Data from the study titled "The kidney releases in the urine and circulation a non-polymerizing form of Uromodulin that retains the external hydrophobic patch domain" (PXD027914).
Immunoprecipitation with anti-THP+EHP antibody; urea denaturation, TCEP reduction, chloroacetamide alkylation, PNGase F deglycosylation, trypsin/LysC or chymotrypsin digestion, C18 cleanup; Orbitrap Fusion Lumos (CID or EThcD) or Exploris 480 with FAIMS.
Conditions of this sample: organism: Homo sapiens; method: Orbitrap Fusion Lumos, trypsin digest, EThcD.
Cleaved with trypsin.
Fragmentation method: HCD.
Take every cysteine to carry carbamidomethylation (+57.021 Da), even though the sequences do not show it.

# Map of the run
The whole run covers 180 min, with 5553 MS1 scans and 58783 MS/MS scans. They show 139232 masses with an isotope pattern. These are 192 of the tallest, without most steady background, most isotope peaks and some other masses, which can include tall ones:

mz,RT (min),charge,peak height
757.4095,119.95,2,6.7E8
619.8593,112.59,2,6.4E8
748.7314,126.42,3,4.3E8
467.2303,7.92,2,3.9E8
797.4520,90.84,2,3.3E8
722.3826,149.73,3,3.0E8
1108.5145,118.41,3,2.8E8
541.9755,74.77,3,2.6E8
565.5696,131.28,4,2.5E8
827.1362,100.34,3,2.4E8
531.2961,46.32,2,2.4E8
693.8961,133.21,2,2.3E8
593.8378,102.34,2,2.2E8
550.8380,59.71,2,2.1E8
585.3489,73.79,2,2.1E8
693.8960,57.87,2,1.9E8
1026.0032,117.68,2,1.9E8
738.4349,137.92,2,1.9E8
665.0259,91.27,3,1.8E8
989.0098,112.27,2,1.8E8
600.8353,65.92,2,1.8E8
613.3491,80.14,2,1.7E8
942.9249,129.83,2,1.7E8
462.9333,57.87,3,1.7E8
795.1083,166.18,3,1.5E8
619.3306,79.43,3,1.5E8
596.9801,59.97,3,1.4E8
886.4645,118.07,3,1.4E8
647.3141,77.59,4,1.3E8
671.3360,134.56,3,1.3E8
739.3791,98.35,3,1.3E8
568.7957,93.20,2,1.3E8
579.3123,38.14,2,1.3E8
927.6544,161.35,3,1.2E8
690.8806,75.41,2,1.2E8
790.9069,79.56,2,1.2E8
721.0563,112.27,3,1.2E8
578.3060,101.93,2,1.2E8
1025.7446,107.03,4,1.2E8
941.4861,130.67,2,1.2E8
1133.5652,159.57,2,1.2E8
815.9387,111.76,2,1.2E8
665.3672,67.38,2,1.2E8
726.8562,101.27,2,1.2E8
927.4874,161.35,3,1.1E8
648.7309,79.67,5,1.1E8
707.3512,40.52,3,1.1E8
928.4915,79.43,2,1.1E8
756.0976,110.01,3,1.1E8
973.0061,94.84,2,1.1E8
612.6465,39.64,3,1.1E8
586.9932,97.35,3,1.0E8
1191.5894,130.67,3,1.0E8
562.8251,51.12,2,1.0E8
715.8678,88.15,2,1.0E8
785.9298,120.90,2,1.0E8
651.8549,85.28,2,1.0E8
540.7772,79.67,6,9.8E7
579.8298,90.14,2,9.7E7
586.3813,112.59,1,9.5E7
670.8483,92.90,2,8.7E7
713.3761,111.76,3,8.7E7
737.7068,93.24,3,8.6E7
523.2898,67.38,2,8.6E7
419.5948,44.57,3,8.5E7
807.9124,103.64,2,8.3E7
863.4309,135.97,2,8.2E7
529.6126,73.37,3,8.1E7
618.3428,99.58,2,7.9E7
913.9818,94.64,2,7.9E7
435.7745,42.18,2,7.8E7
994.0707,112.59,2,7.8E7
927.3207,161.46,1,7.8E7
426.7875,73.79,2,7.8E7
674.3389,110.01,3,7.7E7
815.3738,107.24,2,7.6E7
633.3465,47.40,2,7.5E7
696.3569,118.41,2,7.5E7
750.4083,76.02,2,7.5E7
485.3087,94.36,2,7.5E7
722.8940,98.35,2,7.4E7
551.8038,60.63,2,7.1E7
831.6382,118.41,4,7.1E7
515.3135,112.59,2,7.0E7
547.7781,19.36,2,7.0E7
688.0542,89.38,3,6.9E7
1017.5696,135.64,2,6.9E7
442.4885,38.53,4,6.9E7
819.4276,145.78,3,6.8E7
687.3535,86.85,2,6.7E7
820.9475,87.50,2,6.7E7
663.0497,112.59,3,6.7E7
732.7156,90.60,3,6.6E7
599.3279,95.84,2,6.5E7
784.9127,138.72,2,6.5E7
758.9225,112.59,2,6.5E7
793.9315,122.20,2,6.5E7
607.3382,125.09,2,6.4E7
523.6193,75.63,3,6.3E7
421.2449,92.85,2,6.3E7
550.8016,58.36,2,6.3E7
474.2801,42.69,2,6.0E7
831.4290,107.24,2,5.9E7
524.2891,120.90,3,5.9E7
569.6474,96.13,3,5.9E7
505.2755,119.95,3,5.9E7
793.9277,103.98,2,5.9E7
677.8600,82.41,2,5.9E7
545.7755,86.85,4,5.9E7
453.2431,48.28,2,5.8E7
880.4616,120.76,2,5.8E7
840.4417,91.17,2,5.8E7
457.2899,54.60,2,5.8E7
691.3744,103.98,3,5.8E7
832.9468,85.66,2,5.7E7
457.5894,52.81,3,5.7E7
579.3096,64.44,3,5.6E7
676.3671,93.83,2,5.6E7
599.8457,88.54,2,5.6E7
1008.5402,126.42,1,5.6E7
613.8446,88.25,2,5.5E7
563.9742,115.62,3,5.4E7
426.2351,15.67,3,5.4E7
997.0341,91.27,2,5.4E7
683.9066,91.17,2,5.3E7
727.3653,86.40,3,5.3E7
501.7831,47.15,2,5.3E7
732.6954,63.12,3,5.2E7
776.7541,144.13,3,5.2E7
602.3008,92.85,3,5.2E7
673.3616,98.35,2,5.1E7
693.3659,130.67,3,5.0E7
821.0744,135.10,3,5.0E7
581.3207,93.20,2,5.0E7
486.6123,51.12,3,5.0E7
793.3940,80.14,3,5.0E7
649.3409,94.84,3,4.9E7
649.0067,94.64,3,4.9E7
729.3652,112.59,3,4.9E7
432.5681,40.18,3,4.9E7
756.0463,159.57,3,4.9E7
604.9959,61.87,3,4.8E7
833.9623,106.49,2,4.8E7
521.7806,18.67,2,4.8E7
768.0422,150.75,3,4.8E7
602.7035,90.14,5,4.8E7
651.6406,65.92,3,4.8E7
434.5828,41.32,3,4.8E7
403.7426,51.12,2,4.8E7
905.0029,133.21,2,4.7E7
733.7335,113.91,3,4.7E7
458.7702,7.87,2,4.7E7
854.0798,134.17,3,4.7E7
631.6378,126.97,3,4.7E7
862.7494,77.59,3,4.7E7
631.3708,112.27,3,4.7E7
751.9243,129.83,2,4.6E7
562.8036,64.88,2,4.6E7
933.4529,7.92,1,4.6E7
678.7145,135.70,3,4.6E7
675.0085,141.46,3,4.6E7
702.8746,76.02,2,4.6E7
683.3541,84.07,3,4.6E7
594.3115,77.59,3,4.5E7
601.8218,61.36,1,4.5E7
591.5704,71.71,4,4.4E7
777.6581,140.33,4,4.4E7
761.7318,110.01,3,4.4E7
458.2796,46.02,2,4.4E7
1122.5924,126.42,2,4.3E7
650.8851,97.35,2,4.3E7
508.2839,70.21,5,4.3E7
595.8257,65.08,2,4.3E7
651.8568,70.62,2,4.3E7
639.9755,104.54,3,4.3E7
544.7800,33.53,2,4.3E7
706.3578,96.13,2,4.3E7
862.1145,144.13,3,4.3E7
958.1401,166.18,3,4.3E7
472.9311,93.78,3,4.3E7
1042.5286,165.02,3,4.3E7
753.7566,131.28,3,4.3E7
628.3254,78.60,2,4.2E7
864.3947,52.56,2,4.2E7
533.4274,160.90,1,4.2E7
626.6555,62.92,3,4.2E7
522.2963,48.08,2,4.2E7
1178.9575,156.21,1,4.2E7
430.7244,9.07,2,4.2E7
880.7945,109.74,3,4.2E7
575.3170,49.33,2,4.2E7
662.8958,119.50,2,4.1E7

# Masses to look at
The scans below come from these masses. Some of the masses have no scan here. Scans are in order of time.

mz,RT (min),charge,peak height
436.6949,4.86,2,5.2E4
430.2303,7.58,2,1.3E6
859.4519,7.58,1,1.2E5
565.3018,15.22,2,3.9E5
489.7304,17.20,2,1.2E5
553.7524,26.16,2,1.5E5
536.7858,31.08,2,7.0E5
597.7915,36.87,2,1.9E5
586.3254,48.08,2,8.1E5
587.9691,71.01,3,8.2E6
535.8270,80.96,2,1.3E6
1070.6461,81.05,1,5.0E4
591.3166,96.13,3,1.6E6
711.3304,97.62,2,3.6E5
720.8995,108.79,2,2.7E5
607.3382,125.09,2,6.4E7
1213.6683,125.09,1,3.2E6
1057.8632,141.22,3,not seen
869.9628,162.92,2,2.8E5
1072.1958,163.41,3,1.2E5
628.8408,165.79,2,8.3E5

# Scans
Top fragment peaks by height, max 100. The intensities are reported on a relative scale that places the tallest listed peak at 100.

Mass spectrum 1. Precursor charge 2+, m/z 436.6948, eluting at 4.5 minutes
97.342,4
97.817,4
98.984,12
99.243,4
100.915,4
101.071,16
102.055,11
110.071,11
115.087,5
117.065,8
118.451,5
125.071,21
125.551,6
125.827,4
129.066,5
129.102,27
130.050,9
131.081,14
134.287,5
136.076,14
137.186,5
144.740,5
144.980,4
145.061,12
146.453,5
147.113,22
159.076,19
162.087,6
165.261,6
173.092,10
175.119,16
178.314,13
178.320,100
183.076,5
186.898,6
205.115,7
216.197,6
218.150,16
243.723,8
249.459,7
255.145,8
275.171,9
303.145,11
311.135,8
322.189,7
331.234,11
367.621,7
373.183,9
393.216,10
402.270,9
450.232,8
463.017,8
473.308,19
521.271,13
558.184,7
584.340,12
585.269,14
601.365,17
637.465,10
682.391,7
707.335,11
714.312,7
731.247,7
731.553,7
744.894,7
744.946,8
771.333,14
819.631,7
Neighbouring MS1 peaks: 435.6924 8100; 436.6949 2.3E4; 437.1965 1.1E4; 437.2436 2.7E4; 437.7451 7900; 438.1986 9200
Candidate: TGEYM(+15.99)QK [0.99]
Peak identities: {"147.113": "y1", "275.171": "y2", "585.269": "y4", "714.312": "y5", "771.333": "y6", "159.076": "b2", "129.102": "y1-H2O", "521.271": "y4-CH4SO", "707.335": "y6-CH4SO", "131.081": "a2", "101.071": "Imm-Q", "102.055": "Imm-E", "136.076": "Imm-Y"}

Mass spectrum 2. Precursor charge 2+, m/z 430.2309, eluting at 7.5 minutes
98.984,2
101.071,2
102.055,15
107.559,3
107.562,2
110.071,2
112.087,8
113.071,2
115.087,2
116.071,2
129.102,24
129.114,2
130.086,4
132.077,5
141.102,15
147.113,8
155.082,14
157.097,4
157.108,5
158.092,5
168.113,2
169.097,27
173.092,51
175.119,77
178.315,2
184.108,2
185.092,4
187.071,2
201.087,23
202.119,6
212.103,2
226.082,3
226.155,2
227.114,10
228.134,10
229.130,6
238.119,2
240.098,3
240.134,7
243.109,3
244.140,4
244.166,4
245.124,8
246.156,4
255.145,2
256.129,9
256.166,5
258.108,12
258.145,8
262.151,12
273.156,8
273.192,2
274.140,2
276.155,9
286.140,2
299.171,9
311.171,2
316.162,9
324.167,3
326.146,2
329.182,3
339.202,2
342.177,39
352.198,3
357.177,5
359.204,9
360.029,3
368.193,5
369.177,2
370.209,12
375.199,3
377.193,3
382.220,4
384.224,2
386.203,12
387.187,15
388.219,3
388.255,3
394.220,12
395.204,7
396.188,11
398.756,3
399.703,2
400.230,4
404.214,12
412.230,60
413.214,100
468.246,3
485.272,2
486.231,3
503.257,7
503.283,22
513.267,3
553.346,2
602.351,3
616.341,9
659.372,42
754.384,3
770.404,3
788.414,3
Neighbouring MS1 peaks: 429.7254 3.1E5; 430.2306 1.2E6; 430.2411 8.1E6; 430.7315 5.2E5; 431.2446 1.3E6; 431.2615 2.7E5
Candidate: AEGVVQEK [0.99]
Peak identities: {"147.113": "y1", "276.155": "y2", "404.214": "y3", "503.283": "y4", "602.351": "y5", "659.372": "y6", "788.414": "y7", "201.087": "b2", "258.108": "b3", "357.177": "b4", "129.102": "y1-H2O", "130.086": "y1-NH3", "258.145": "y2-H2O", "386.203": "y3-H2O", "387.187": "y3-NH3", "485.272": "y4-H2O", "770.404": "y7-H2O", "240.098": "b3-H2O", "173.092": "a2", "329.182": "a4", "256.166": "GVV internal", "286.140": "EGV internal", "384.224": "GVVQ internal", "101.071": "Imm-Q", "102.055": "Imm-E"}

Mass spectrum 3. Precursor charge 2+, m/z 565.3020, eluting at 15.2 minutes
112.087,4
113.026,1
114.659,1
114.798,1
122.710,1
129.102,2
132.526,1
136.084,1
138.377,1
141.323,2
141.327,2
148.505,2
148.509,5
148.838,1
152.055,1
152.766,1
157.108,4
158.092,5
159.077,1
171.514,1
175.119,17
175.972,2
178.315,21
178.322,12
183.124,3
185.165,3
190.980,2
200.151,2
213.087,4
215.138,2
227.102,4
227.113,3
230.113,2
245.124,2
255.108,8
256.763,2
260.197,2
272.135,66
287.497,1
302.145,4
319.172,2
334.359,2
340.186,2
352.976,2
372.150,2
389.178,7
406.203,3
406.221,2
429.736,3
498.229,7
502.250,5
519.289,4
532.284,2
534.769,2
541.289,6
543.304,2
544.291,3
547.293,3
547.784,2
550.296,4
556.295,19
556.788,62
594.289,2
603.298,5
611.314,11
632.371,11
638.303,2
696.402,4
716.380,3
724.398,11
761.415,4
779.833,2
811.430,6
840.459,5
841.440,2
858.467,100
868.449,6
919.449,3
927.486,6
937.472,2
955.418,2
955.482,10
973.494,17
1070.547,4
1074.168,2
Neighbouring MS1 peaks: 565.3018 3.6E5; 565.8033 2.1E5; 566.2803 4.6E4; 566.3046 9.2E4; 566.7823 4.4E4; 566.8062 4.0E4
Candidate: RDPELISGSR [0.99]
Peak identities: {"175.119": "y1", "319.172": "y3", "406.203": "y4", "519.289": "y5", "632.371": "y6", "761.415": "y7", "858.467": "y8", "429.736": "y8++", "973.494": "y9", "272.135": "b2", "498.229": "b4", "611.314": "b5", "724.398": "b6", "811.430": "b7", "406.221": "b7++", "868.449": "b8", "955.482": "b9", "157.108": "y1-H2O", "158.092": "y1-NH3", "245.124": "y2-NH3", "302.145": "y3-NH3", "389.178": "y4-NH3", "840.459": "y8-H2O", "841.440": "y8-NH3", "255.108": "b2-NH3", "594.289": "b5-NH3", "937.472": "b9-H2O", "696.402": "a6", "927.486": "a9", "556.295": "precursor-H2O++", "556.788": "precursor-NH3++", "213.087": "DP internal", "227.102": "PE internal", "340.186": "PEL internal", "112.087": "Imm-R-NH3"}

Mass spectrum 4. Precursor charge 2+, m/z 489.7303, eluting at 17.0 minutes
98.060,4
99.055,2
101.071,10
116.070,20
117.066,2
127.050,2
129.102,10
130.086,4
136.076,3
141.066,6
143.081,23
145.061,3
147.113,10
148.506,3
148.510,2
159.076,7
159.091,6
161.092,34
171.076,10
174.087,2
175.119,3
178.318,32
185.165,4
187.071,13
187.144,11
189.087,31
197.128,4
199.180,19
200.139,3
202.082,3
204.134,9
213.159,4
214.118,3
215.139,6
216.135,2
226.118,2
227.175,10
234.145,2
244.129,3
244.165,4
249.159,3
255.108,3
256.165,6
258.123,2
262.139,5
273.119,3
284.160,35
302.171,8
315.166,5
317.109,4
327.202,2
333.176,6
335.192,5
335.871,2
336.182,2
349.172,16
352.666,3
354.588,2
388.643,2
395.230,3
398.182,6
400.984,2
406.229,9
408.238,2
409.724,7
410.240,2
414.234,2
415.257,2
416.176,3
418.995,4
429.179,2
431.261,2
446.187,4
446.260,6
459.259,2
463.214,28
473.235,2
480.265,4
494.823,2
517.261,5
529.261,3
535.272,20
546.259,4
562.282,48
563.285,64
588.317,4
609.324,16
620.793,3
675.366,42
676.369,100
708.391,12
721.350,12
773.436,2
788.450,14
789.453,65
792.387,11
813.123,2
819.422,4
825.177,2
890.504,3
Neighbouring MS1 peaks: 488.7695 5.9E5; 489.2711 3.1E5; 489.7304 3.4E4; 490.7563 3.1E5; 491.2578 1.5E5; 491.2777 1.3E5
Candidate: ADAWEATSK [0.90]
Peak identities: {"147.113": "y1", "234.145": "y2", "335.192": "y3", "406.229": "y4", "535.272": "y5", "721.350": "y6", "792.387": "y7", "187.071": "b2", "129.102": "y1-H2O", "130.086": "y1-NH3", "216.135": "y2-H2O", "517.261": "y5-H2O", "352.666": "y6-NH3++", "159.076": "a2", "159.091": "Imm-W"}

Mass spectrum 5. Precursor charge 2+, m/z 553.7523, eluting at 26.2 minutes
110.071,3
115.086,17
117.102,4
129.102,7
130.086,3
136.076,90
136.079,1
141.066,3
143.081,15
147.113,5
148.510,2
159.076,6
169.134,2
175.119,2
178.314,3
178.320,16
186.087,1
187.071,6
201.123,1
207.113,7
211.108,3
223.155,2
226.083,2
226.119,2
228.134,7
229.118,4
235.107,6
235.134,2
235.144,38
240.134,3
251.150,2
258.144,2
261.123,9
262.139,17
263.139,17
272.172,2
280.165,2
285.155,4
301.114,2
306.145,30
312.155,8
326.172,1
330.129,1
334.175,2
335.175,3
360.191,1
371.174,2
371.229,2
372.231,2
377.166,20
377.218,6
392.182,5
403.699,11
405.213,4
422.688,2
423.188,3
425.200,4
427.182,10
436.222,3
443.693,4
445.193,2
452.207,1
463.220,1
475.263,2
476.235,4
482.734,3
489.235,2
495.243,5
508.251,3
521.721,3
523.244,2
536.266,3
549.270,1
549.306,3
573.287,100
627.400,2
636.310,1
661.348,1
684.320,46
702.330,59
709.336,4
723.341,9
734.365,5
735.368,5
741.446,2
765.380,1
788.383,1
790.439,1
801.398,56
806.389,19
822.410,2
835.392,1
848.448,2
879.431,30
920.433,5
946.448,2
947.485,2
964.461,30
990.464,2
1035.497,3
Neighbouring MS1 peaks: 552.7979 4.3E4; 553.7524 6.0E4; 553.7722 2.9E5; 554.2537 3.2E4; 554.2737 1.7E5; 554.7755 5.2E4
Candidate: GENPCITGMK [0.90]
Peak identities: {"147.113": "y1", "335.175": "y3", "436.222": "y4", "549.306": "y5", "709.336": "y6", "806.389": "y7", "403.699": "y7++", "920.433": "y8", "187.071": "b2", "301.114": "b3", "129.102": "y1-H2O", "130.086": "y1-NH3", "261.123": "y2-NH3", "788.383": "y7-H2O", "452.207": "y8-NH3++", "159.076": "a2"}
Probably mixed in: AAYVEPVDDK, 2+, precursor 553.77. Ions: b2 143.081, y2 262.139, b3 306.145, y3 377.166, b4 405.213, y4 476.235, y5 573.287, y6 702.330, y7 801.398, y8 964.461, y9 1035.497

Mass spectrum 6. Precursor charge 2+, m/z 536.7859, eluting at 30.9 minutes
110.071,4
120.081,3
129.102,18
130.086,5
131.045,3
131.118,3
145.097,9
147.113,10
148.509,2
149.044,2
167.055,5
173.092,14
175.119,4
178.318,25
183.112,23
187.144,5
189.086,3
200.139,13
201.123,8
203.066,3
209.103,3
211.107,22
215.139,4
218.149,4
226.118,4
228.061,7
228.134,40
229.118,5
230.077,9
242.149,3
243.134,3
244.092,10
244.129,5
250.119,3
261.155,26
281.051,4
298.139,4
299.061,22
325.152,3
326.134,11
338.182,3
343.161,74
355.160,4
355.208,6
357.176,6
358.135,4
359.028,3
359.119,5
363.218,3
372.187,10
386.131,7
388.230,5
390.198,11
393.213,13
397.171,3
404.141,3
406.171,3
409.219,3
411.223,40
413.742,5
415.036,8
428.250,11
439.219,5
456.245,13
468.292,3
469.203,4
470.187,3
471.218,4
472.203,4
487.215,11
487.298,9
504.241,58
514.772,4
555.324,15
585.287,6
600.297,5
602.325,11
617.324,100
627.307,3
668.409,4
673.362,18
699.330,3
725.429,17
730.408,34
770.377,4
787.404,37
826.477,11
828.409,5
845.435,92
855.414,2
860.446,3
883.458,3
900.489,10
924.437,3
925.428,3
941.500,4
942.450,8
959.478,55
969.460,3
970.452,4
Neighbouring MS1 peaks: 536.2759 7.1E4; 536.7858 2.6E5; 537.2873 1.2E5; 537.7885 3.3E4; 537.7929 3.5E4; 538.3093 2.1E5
Candidate: LNDIINENK [0.99]
Peak identities: {"147.113": "y1", "261.155": "y2", "390.198": "y3", "504.241": "y4", "617.324": "y5", "730.408": "y6", "845.435": "y7", "959.478": "y8", "228.134": "b2", "343.161": "b3", "456.245": "b4", "129.102": "y1-H2O", "130.086": "y1-NH3", "244.129": "y2-NH3", "372.187": "y3-H2O", "487.215": "y4-NH3", "600.297": "y5-NH3", "828.409": "y7-NH3", "942.450": "y8-NH3", "211.107": "b2-NH3", "325.152": "b3-H2O", "326.134": "b3-NH3", "439.219": "b4-NH3", "200.139": "a2", "428.250": "a4", "201.123": "DI-CO internal", "229.118": "DI internal", "230.077": "ND internal", "244.092": "NE internal", "357.176": "INE internal", "358.135": "NEN internal", "471.218": "INEN internal"}
Probably mixed in: TAINADVAAAR, 2+, precursor 536.79. Ions: b2 173.092, y1 175.119, y4 388.230, y5 487.298, y6 602.325, y7 673.362, y8 787.404, y9 900.489

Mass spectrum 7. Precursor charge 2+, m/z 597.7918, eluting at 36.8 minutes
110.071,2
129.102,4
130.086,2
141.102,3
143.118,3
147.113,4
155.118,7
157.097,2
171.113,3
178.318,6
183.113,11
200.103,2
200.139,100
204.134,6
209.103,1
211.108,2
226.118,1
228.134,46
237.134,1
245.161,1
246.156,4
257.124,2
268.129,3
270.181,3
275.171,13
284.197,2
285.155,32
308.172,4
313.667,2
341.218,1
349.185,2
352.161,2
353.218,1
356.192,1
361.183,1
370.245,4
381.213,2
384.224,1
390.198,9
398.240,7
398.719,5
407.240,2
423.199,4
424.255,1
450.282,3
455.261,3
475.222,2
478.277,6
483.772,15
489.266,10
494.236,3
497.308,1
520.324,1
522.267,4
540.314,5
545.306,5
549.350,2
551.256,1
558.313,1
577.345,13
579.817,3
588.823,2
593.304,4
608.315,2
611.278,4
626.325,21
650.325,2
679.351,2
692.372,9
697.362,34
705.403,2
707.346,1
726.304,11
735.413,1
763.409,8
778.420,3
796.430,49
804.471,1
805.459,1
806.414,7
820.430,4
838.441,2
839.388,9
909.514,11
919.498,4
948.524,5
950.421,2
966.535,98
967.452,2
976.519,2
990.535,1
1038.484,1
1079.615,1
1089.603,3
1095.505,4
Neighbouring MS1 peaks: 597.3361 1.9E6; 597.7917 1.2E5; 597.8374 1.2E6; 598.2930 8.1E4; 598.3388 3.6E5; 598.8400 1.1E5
Candidate: VGAQLDSYDAR [0.99]
Peak identities: {"246.156": "y2", "361.183": "y3", "611.278": "y5", "726.304": "y6", "839.388": "y7", "967.452": "y8", "1038.484": "y9", "1095.505": "y10", "157.097": "b2", "228.134": "b3", "356.192": "b4", "950.421": "y8-NH3", "475.222": "y8-H2O++", "129.102": "a2", "200.139": "a3", "257.124": "GAQ internal"}
Probably mixed in: NIGIVAHVDAGK, 2+, precursor 597.34. Ions: y1 147.113, y2 204.134, y3 275.171, b3 285.155, y4 390.198, b4 398.240, y5 489.266, b5 497.308, y6 626.325, y7 697.362, b7 705.403, y8 796.430, b8 804.471, y9 909.514, b9 919.498, y10 966.535, b10 990.535, y11 1079.615

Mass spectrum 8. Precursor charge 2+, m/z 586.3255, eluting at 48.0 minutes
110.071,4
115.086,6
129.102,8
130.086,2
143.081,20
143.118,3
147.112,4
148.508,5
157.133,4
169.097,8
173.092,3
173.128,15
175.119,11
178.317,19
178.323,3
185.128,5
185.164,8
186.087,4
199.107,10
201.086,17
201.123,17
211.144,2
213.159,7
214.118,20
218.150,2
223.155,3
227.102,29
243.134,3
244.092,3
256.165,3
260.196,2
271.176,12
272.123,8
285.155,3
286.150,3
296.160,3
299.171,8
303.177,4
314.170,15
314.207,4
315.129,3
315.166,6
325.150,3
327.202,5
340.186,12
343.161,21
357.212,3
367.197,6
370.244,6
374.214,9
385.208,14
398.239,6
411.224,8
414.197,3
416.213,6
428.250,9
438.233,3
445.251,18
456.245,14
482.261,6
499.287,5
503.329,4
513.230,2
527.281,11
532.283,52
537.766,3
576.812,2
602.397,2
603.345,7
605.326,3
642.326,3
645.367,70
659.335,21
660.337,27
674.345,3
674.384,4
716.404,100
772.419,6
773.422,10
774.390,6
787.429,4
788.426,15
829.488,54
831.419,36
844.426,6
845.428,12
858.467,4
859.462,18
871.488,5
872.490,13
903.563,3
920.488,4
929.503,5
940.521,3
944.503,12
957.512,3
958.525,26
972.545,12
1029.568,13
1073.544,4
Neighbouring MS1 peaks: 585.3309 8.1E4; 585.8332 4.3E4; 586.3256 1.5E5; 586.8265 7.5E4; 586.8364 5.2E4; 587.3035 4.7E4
Candidate: AAAELALSAAQR [0.99]
Peak identities: {"175.119": "y1", "303.177": "y2", "374.214": "y3", "445.251": "y4", "532.283": "y5", "645.367": "y6", "716.404": "y7", "829.488": "y8", "958.525": "y9", "1029.568": "y10", "143.081": "b2", "214.118": "b3", "343.161": "b4", "456.245": "b5", "527.281": "b6", "286.150": "y2-NH3", "940.521": "y9-H2O", "325.150": "b4-H2O", "438.233": "b5-H2O", "115.086": "a2", "315.166": "a4", "428.250": "a5", "157.133": "LA-CO internal", "173.092": "AE-CO internal", "185.128": "LA internal", "201.086": "AE internal", "243.134": "EL internal", "272.123": "AAE internal", "296.160": "AEL-H2O internal", "314.170": "AEL internal", "385.208": "AAEL internal"}
Probably mixed in: SLLANASQQIK, 2+, precursor 586.84. Ions: y1 147.112, b2 201.123, y2 260.196, b3 314.207, b5 499.287, y5 603.345, y6 674.384, y7 788.426, y8 859.462, y9 972.545

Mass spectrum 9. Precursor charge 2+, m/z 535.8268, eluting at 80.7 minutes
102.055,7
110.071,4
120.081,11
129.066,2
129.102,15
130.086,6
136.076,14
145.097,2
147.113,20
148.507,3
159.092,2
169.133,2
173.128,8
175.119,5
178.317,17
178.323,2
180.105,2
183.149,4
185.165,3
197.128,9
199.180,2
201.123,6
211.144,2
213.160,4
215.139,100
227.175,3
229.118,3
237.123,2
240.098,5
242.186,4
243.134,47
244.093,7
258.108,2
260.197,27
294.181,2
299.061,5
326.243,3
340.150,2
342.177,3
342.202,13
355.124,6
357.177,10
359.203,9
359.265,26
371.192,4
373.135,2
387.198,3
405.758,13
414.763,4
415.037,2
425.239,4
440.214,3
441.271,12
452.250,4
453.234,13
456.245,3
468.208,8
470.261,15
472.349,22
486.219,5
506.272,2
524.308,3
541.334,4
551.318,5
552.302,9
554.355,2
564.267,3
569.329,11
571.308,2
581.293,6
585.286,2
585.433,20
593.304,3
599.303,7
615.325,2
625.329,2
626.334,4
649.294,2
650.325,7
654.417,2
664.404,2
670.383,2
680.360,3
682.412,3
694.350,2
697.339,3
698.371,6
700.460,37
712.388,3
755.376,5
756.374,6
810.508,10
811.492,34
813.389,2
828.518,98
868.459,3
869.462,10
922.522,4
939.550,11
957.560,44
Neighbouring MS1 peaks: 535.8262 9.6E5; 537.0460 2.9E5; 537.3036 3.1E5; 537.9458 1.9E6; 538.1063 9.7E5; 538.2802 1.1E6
Candidate: LEQDLLVLK [0.95]
Peak identities: {"147.113": "y1", "260.197": "y2", "359.265": "y3", "472.349": "y4", "585.433": "y5", "700.460": "y6", "828.518": "y7", "414.763": "y7++", "957.560": "y8", "243.134": "b2", "371.192": "b3", "486.219": "b4", "599.303": "b5", "712.388": "b6", "129.102": "y1-H2O", "130.086": "y1-NH3", "242.186": "y2-H2O", "810.508": "y7-H2O", "811.492": "y7-NH3", "405.758": "y7-H2O++", "939.550": "y8-H2O", "468.208": "b4-H2O", "581.293": "b5-H2O", "215.139": "a2", "571.308": "a5", "185.165": "LV-CO internal", "199.180": "LL-CO internal", "201.123": "DL-CO internal", "213.160": "LV internal", "227.175": "LL internal", "229.118": "DL internal", "240.098": "EQ-H2O internal", "244.093": "QD internal", "258.108": "EQ internal", "326.243": "LLV internal", "342.202": "DLL internal", "355.124": "EQD-H2O internal", "357.177": "QDL internal", "373.135": "EQD internal", "441.271": "DLLV internal", "470.261": "QDLL internal", "102.055": "Imm-E"}

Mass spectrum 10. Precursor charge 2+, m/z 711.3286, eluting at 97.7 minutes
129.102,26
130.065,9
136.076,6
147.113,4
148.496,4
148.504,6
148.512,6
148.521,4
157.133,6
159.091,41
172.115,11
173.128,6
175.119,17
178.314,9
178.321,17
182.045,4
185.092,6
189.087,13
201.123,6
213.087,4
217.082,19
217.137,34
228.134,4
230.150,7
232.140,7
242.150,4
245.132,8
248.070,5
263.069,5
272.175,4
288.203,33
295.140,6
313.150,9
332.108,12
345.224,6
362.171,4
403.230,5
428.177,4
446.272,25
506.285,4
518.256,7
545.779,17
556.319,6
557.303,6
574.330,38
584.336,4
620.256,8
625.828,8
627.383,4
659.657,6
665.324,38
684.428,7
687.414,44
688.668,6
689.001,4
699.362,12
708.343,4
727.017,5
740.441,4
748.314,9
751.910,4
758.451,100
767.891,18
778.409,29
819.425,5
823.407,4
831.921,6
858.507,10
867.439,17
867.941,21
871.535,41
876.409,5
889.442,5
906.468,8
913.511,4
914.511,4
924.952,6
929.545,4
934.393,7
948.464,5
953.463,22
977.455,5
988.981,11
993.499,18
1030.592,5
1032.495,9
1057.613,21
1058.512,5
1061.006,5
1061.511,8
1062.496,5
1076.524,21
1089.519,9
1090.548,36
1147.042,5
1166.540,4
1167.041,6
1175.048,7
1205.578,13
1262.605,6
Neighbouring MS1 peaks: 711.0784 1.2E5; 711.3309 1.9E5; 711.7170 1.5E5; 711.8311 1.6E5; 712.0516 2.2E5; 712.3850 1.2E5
Candidate: SEDPSQIFDDIR [0.99]
Peak identities: {"175.119": "y1", "288.203": "y2", "403.230": "y3", "518.256": "y4", "665.324": "y5", "778.409": "y6", "906.468": "y7", "993.499": "y8", "1090.548": "y9", "545.779": "y9++", "1205.578": "y10", "217.082": "b2", "332.108": "b3", "889.442": "y7-NH3", "189.087": "a2", "295.140": "PSQ-H2O internal", "313.150": "PSQ internal", "428.177": "DPSQ internal"}

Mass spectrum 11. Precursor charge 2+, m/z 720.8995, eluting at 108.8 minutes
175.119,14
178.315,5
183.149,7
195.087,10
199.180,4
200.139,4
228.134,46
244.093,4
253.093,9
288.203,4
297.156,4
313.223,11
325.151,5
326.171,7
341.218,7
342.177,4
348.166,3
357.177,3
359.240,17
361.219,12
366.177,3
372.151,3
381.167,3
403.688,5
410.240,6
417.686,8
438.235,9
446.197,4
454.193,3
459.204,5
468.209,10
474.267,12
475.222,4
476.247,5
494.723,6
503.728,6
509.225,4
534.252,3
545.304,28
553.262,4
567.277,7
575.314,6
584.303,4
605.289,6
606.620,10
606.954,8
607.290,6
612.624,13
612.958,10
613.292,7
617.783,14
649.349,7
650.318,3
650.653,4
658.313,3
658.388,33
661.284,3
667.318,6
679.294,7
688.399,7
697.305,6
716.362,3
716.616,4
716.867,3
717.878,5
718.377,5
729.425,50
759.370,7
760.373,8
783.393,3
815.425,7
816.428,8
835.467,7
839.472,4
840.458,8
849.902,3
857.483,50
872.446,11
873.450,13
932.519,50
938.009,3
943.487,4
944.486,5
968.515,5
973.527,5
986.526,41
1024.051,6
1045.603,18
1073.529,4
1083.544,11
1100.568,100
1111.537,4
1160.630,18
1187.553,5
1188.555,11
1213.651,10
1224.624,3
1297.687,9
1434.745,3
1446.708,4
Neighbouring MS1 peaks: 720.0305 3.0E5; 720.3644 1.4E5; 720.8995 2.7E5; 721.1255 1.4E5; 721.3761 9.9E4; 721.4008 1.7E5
Candidate: GGLINEQALADALR [0.90]
Peak identities: {"175.119": "y1", "288.203": "y2", "359.240": "y3", "474.267": "y4", "545.304": "y5", "658.388": "y6", "729.425": "y7", "857.483": "y8", "986.526": "y9", "1100.568": "y10", "1213.651": "y11", "228.134": "b3", "341.218": "b4", "584.303": "b6", "783.393": "b8", "839.472": "y8-H2O", "840.458": "y8-NH3", "968.515": "y9-H2O", "1083.544": "y10-NH3", "438.235": "b5-NH3", "567.277": "b6-NH3", "200.139": "a3", "313.223": "a4", "244.093": "NE internal", "357.177": "INE internal", "372.151": "NEQ internal"}

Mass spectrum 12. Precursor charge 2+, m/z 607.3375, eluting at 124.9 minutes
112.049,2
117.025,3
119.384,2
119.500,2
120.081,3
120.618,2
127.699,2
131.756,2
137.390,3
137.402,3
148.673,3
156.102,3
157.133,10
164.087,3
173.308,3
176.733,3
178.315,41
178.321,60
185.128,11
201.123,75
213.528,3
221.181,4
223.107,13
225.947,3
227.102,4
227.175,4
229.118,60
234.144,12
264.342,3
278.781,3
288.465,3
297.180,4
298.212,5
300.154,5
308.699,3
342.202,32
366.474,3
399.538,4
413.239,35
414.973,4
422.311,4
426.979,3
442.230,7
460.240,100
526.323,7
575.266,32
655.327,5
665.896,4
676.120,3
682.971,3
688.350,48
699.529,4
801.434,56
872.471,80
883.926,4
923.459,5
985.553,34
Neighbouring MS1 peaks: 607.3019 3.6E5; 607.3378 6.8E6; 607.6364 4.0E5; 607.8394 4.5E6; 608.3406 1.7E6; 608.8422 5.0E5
Candidate: DIIALLDPESK [0.99]
Peak identities: {"234.144": "y2", "460.240": "y4", "575.266": "y5", "688.350": "y6", "801.434": "y7", "872.471": "y8", "985.553": "y9", "229.118": "b2", "342.202": "b3", "413.239": "b4", "526.323": "b5", "442.230": "y4-H2O", "201.123": "a2", "157.133": "IA-CO internal", "185.128": "IA internal", "227.102": "PE internal", "227.175": "II internal", "298.212": "IIA internal"}

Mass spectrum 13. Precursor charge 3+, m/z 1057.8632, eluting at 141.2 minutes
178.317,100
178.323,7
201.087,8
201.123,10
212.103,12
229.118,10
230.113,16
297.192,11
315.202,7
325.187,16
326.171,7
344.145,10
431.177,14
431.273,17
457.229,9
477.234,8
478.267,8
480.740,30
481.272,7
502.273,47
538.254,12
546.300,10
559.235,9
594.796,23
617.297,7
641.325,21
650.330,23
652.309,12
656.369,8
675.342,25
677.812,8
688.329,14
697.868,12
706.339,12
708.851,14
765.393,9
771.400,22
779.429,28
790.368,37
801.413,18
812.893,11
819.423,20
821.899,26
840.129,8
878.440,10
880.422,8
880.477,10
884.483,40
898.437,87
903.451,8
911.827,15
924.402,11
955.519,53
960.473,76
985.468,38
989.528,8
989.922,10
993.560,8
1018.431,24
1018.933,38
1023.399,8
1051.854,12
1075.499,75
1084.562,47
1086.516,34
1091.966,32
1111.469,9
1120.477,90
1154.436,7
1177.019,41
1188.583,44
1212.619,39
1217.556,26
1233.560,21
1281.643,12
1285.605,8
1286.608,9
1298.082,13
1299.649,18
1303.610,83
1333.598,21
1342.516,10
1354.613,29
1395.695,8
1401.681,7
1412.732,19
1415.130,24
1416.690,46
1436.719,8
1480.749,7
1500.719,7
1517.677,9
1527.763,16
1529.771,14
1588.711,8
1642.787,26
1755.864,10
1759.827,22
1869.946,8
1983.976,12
Candidate: GVITREDLAEQSIDDLLDIDGIDEDRAGK [0.99]
Peak identities: {"431.273": "y4", "546.300": "y5", "675.342": "y6", "790.368": "y7", "903.451": "y8", "960.473": "y9", "480.740": "y9++", "1075.499": "y10", "538.254": "y10++", "1188.583": "y11", "594.796": "y11++", "1303.610": "y12", "652.309": "y12++", "1416.690": "y13", "708.851": "y13++", "1529.771": "y14", "765.393": "y14++", "1759.827": "y16", "880.422": "y16++", "656.369": "b6", "771.400": "b7", "884.483": "b8", "955.519": "b9", "478.267": "b9++", "1084.562": "b10", "1212.619": "b11", "1299.649": "b12", "650.330": "b12++", "1412.732": "b13", "1527.763": "b14", "1642.787": "b15", "821.899": "b15++", "1755.864": "b16", "878.440": "b16++", "1983.976": "b18", "1285.605": "y12-H2O", "1281.643": "b12-H2O", "641.325": "b12-H2O++", "697.868": "b13-H2O++", "812.893": "b15-H2O++", "1051.854": "precursor-H2O+++", "201.087": "AE internal", "201.123": "SI internal", "229.118": "DL internal", "344.145": "IDD internal", "431.177": "SIDD internal", "457.229": "IDDL internal", "1286.608": "y12-H2O isotope"}

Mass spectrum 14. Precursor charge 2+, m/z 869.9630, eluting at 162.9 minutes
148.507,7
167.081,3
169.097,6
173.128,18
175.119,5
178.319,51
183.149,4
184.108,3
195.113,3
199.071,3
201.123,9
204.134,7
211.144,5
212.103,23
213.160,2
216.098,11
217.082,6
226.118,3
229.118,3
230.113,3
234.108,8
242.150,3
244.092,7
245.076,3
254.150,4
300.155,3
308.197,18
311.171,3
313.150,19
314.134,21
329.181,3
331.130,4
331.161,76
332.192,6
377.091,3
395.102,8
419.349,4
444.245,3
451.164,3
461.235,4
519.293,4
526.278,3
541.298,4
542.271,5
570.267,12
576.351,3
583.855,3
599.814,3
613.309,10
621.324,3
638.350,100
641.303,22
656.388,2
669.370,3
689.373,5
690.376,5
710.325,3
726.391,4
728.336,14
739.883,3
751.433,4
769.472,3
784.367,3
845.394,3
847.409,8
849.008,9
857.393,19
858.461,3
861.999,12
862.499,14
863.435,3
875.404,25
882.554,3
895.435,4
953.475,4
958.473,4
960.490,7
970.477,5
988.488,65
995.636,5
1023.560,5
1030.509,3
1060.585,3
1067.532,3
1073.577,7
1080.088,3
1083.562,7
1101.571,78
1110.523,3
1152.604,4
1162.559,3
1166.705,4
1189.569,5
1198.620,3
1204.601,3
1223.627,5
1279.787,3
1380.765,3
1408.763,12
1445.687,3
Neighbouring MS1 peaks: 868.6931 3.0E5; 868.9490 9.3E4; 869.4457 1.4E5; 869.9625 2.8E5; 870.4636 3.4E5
Candidate: DFLGHASFILPPLPNT [0.99]
Peak identities: {"234.108": "y2", "331.161": "y3", "444.245": "y4", "541.298": "y5", "638.350": "y6", "751.433": "y7", "570.267": "b5", "641.303": "b6", "728.336": "b7", "875.404": "b8", "988.488": "b9", "1101.571": "b10", "1198.620": "b11", "599.814": "b11++", "1408.763": "b13", "216.098": "y2-H2O", "217.082": "y2-NH3", "313.150": "y3-H2O", "314.134": "y3-NH3", "621.324": "y6-NH3", "710.325": "b7-H2O", "857.393": "b8-H2O", "970.477": "b9-H2O", "1083.562": "b10-H2O", "542.271": "a5", "613.309": "a6", "847.409": "a8", "960.490": "a9", "1073.577": "a10", "1380.765": "a13", "183.149": "LP-CO internal", "184.108": "PN-CO internal", "195.113": "PP internal", "211.144": "LP internal", "212.103": "PN internal", "308.197": "LPP internal", "519.293": "PPLPN internal"}

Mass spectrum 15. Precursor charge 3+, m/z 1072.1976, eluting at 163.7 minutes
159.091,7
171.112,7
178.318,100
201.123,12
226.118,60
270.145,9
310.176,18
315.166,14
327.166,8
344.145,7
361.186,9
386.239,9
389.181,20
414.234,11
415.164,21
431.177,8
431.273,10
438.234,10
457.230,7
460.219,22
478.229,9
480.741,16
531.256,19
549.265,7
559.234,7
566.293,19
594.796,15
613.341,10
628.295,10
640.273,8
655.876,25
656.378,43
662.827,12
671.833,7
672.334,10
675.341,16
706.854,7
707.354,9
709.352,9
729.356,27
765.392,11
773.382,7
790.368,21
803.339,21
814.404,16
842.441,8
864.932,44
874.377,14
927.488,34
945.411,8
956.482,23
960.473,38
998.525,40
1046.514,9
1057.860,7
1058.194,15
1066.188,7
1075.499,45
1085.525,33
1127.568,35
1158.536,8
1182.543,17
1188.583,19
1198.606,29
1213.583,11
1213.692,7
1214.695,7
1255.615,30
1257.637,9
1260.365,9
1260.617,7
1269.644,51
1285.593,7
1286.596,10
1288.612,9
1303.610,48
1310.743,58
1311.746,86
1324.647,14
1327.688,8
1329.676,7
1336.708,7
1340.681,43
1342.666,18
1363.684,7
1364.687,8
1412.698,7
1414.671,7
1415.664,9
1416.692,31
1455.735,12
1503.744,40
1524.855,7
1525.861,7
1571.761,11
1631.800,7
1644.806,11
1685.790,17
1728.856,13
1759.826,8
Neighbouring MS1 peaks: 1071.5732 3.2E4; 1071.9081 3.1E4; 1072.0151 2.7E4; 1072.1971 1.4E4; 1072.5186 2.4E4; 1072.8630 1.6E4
Candidate: unknown

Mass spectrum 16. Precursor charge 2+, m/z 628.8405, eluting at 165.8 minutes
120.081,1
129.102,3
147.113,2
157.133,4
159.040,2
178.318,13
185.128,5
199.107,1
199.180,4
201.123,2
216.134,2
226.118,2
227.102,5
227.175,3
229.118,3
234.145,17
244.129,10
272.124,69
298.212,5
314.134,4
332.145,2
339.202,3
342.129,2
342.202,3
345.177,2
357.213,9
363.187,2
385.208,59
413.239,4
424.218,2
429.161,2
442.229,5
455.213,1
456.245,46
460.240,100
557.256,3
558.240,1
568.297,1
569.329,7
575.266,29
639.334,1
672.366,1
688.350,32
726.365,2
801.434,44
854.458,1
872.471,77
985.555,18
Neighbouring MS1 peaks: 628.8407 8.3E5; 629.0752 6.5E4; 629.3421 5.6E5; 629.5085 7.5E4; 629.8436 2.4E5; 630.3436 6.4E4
Against scan 12, this peptide measures about 43.01 Da heavier. Shared peaks include that scan's y2, y4, y5, y6, y7, y8 and y9. Moved by the same mass: that scan's b2 to 272.124, b3 to 385.208, b4 to 456.245, b5 to 569.329.
Candidate: (+43.01)-DIIALLDPESK [0.90]
Peak identities: {"147.113": "y1", "234.145": "y2", "363.187": "y3", "460.240": "y4", "575.266": "y5", "688.350": "y6", "801.434": "y7", "872.471": "y8", "985.555": "y9", "159.040": "b1", "272.124": "b2", "385.208": "b3", "456.245": "b4", "569.329": "b5", "129.102": "y1-H2O", "216.134": "y2-H2O", "345.177": "y3-H2O", "442.229": "y4-H2O", "557.256": "y5-H2O", "558.240": "y5-NH3", "854.458": "y8-H2O", "244.129": "a2", "357.213": "a3", "157.133": "IA-CO internal", "185.128": "IA internal", "199.107": "PE-CO internal", "199.180": "II-CO internal", "201.123": "LD-CO internal", "227.102": "PE internal", "227.175": "II internal", "229.118": "LD internal", "298.212": "IIA internal", "314.134": "PES internal", "342.129": "DPE internal", "342.202": "LLD internal", "413.239": "ALLD internal", "429.161": "DPES internal", "455.213": "LDPE internal"}

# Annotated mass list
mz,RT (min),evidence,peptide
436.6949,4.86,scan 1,TGEYM(+15.99)QK
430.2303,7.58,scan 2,AEGVVQEK
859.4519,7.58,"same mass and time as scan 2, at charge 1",AEGVVQEK
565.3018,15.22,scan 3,RDPELISGSR
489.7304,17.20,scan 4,ADAWEATSK
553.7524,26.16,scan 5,GENPCITGMK
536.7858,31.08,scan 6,LNDIINENK
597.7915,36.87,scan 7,VGAQLDSYDAR
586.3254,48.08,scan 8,AAAELALSAAQR
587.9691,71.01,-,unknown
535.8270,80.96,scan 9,LEQDLLVLK
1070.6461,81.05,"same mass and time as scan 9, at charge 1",LEQDLLVLK
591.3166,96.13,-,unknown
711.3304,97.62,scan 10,SEDPSQIFDDIR
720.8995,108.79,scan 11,GGLINEQALADALR
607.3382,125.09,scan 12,DIIALLDPESK
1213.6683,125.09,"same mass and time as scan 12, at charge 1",DIIALLDPESK
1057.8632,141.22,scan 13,GVITREDLAEQSIDDLLDIDGIDEDRAGK
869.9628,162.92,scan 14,DFLGHASFILPPLPNT
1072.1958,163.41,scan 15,unknown
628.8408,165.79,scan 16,(+43.01)-DIIALLDPESK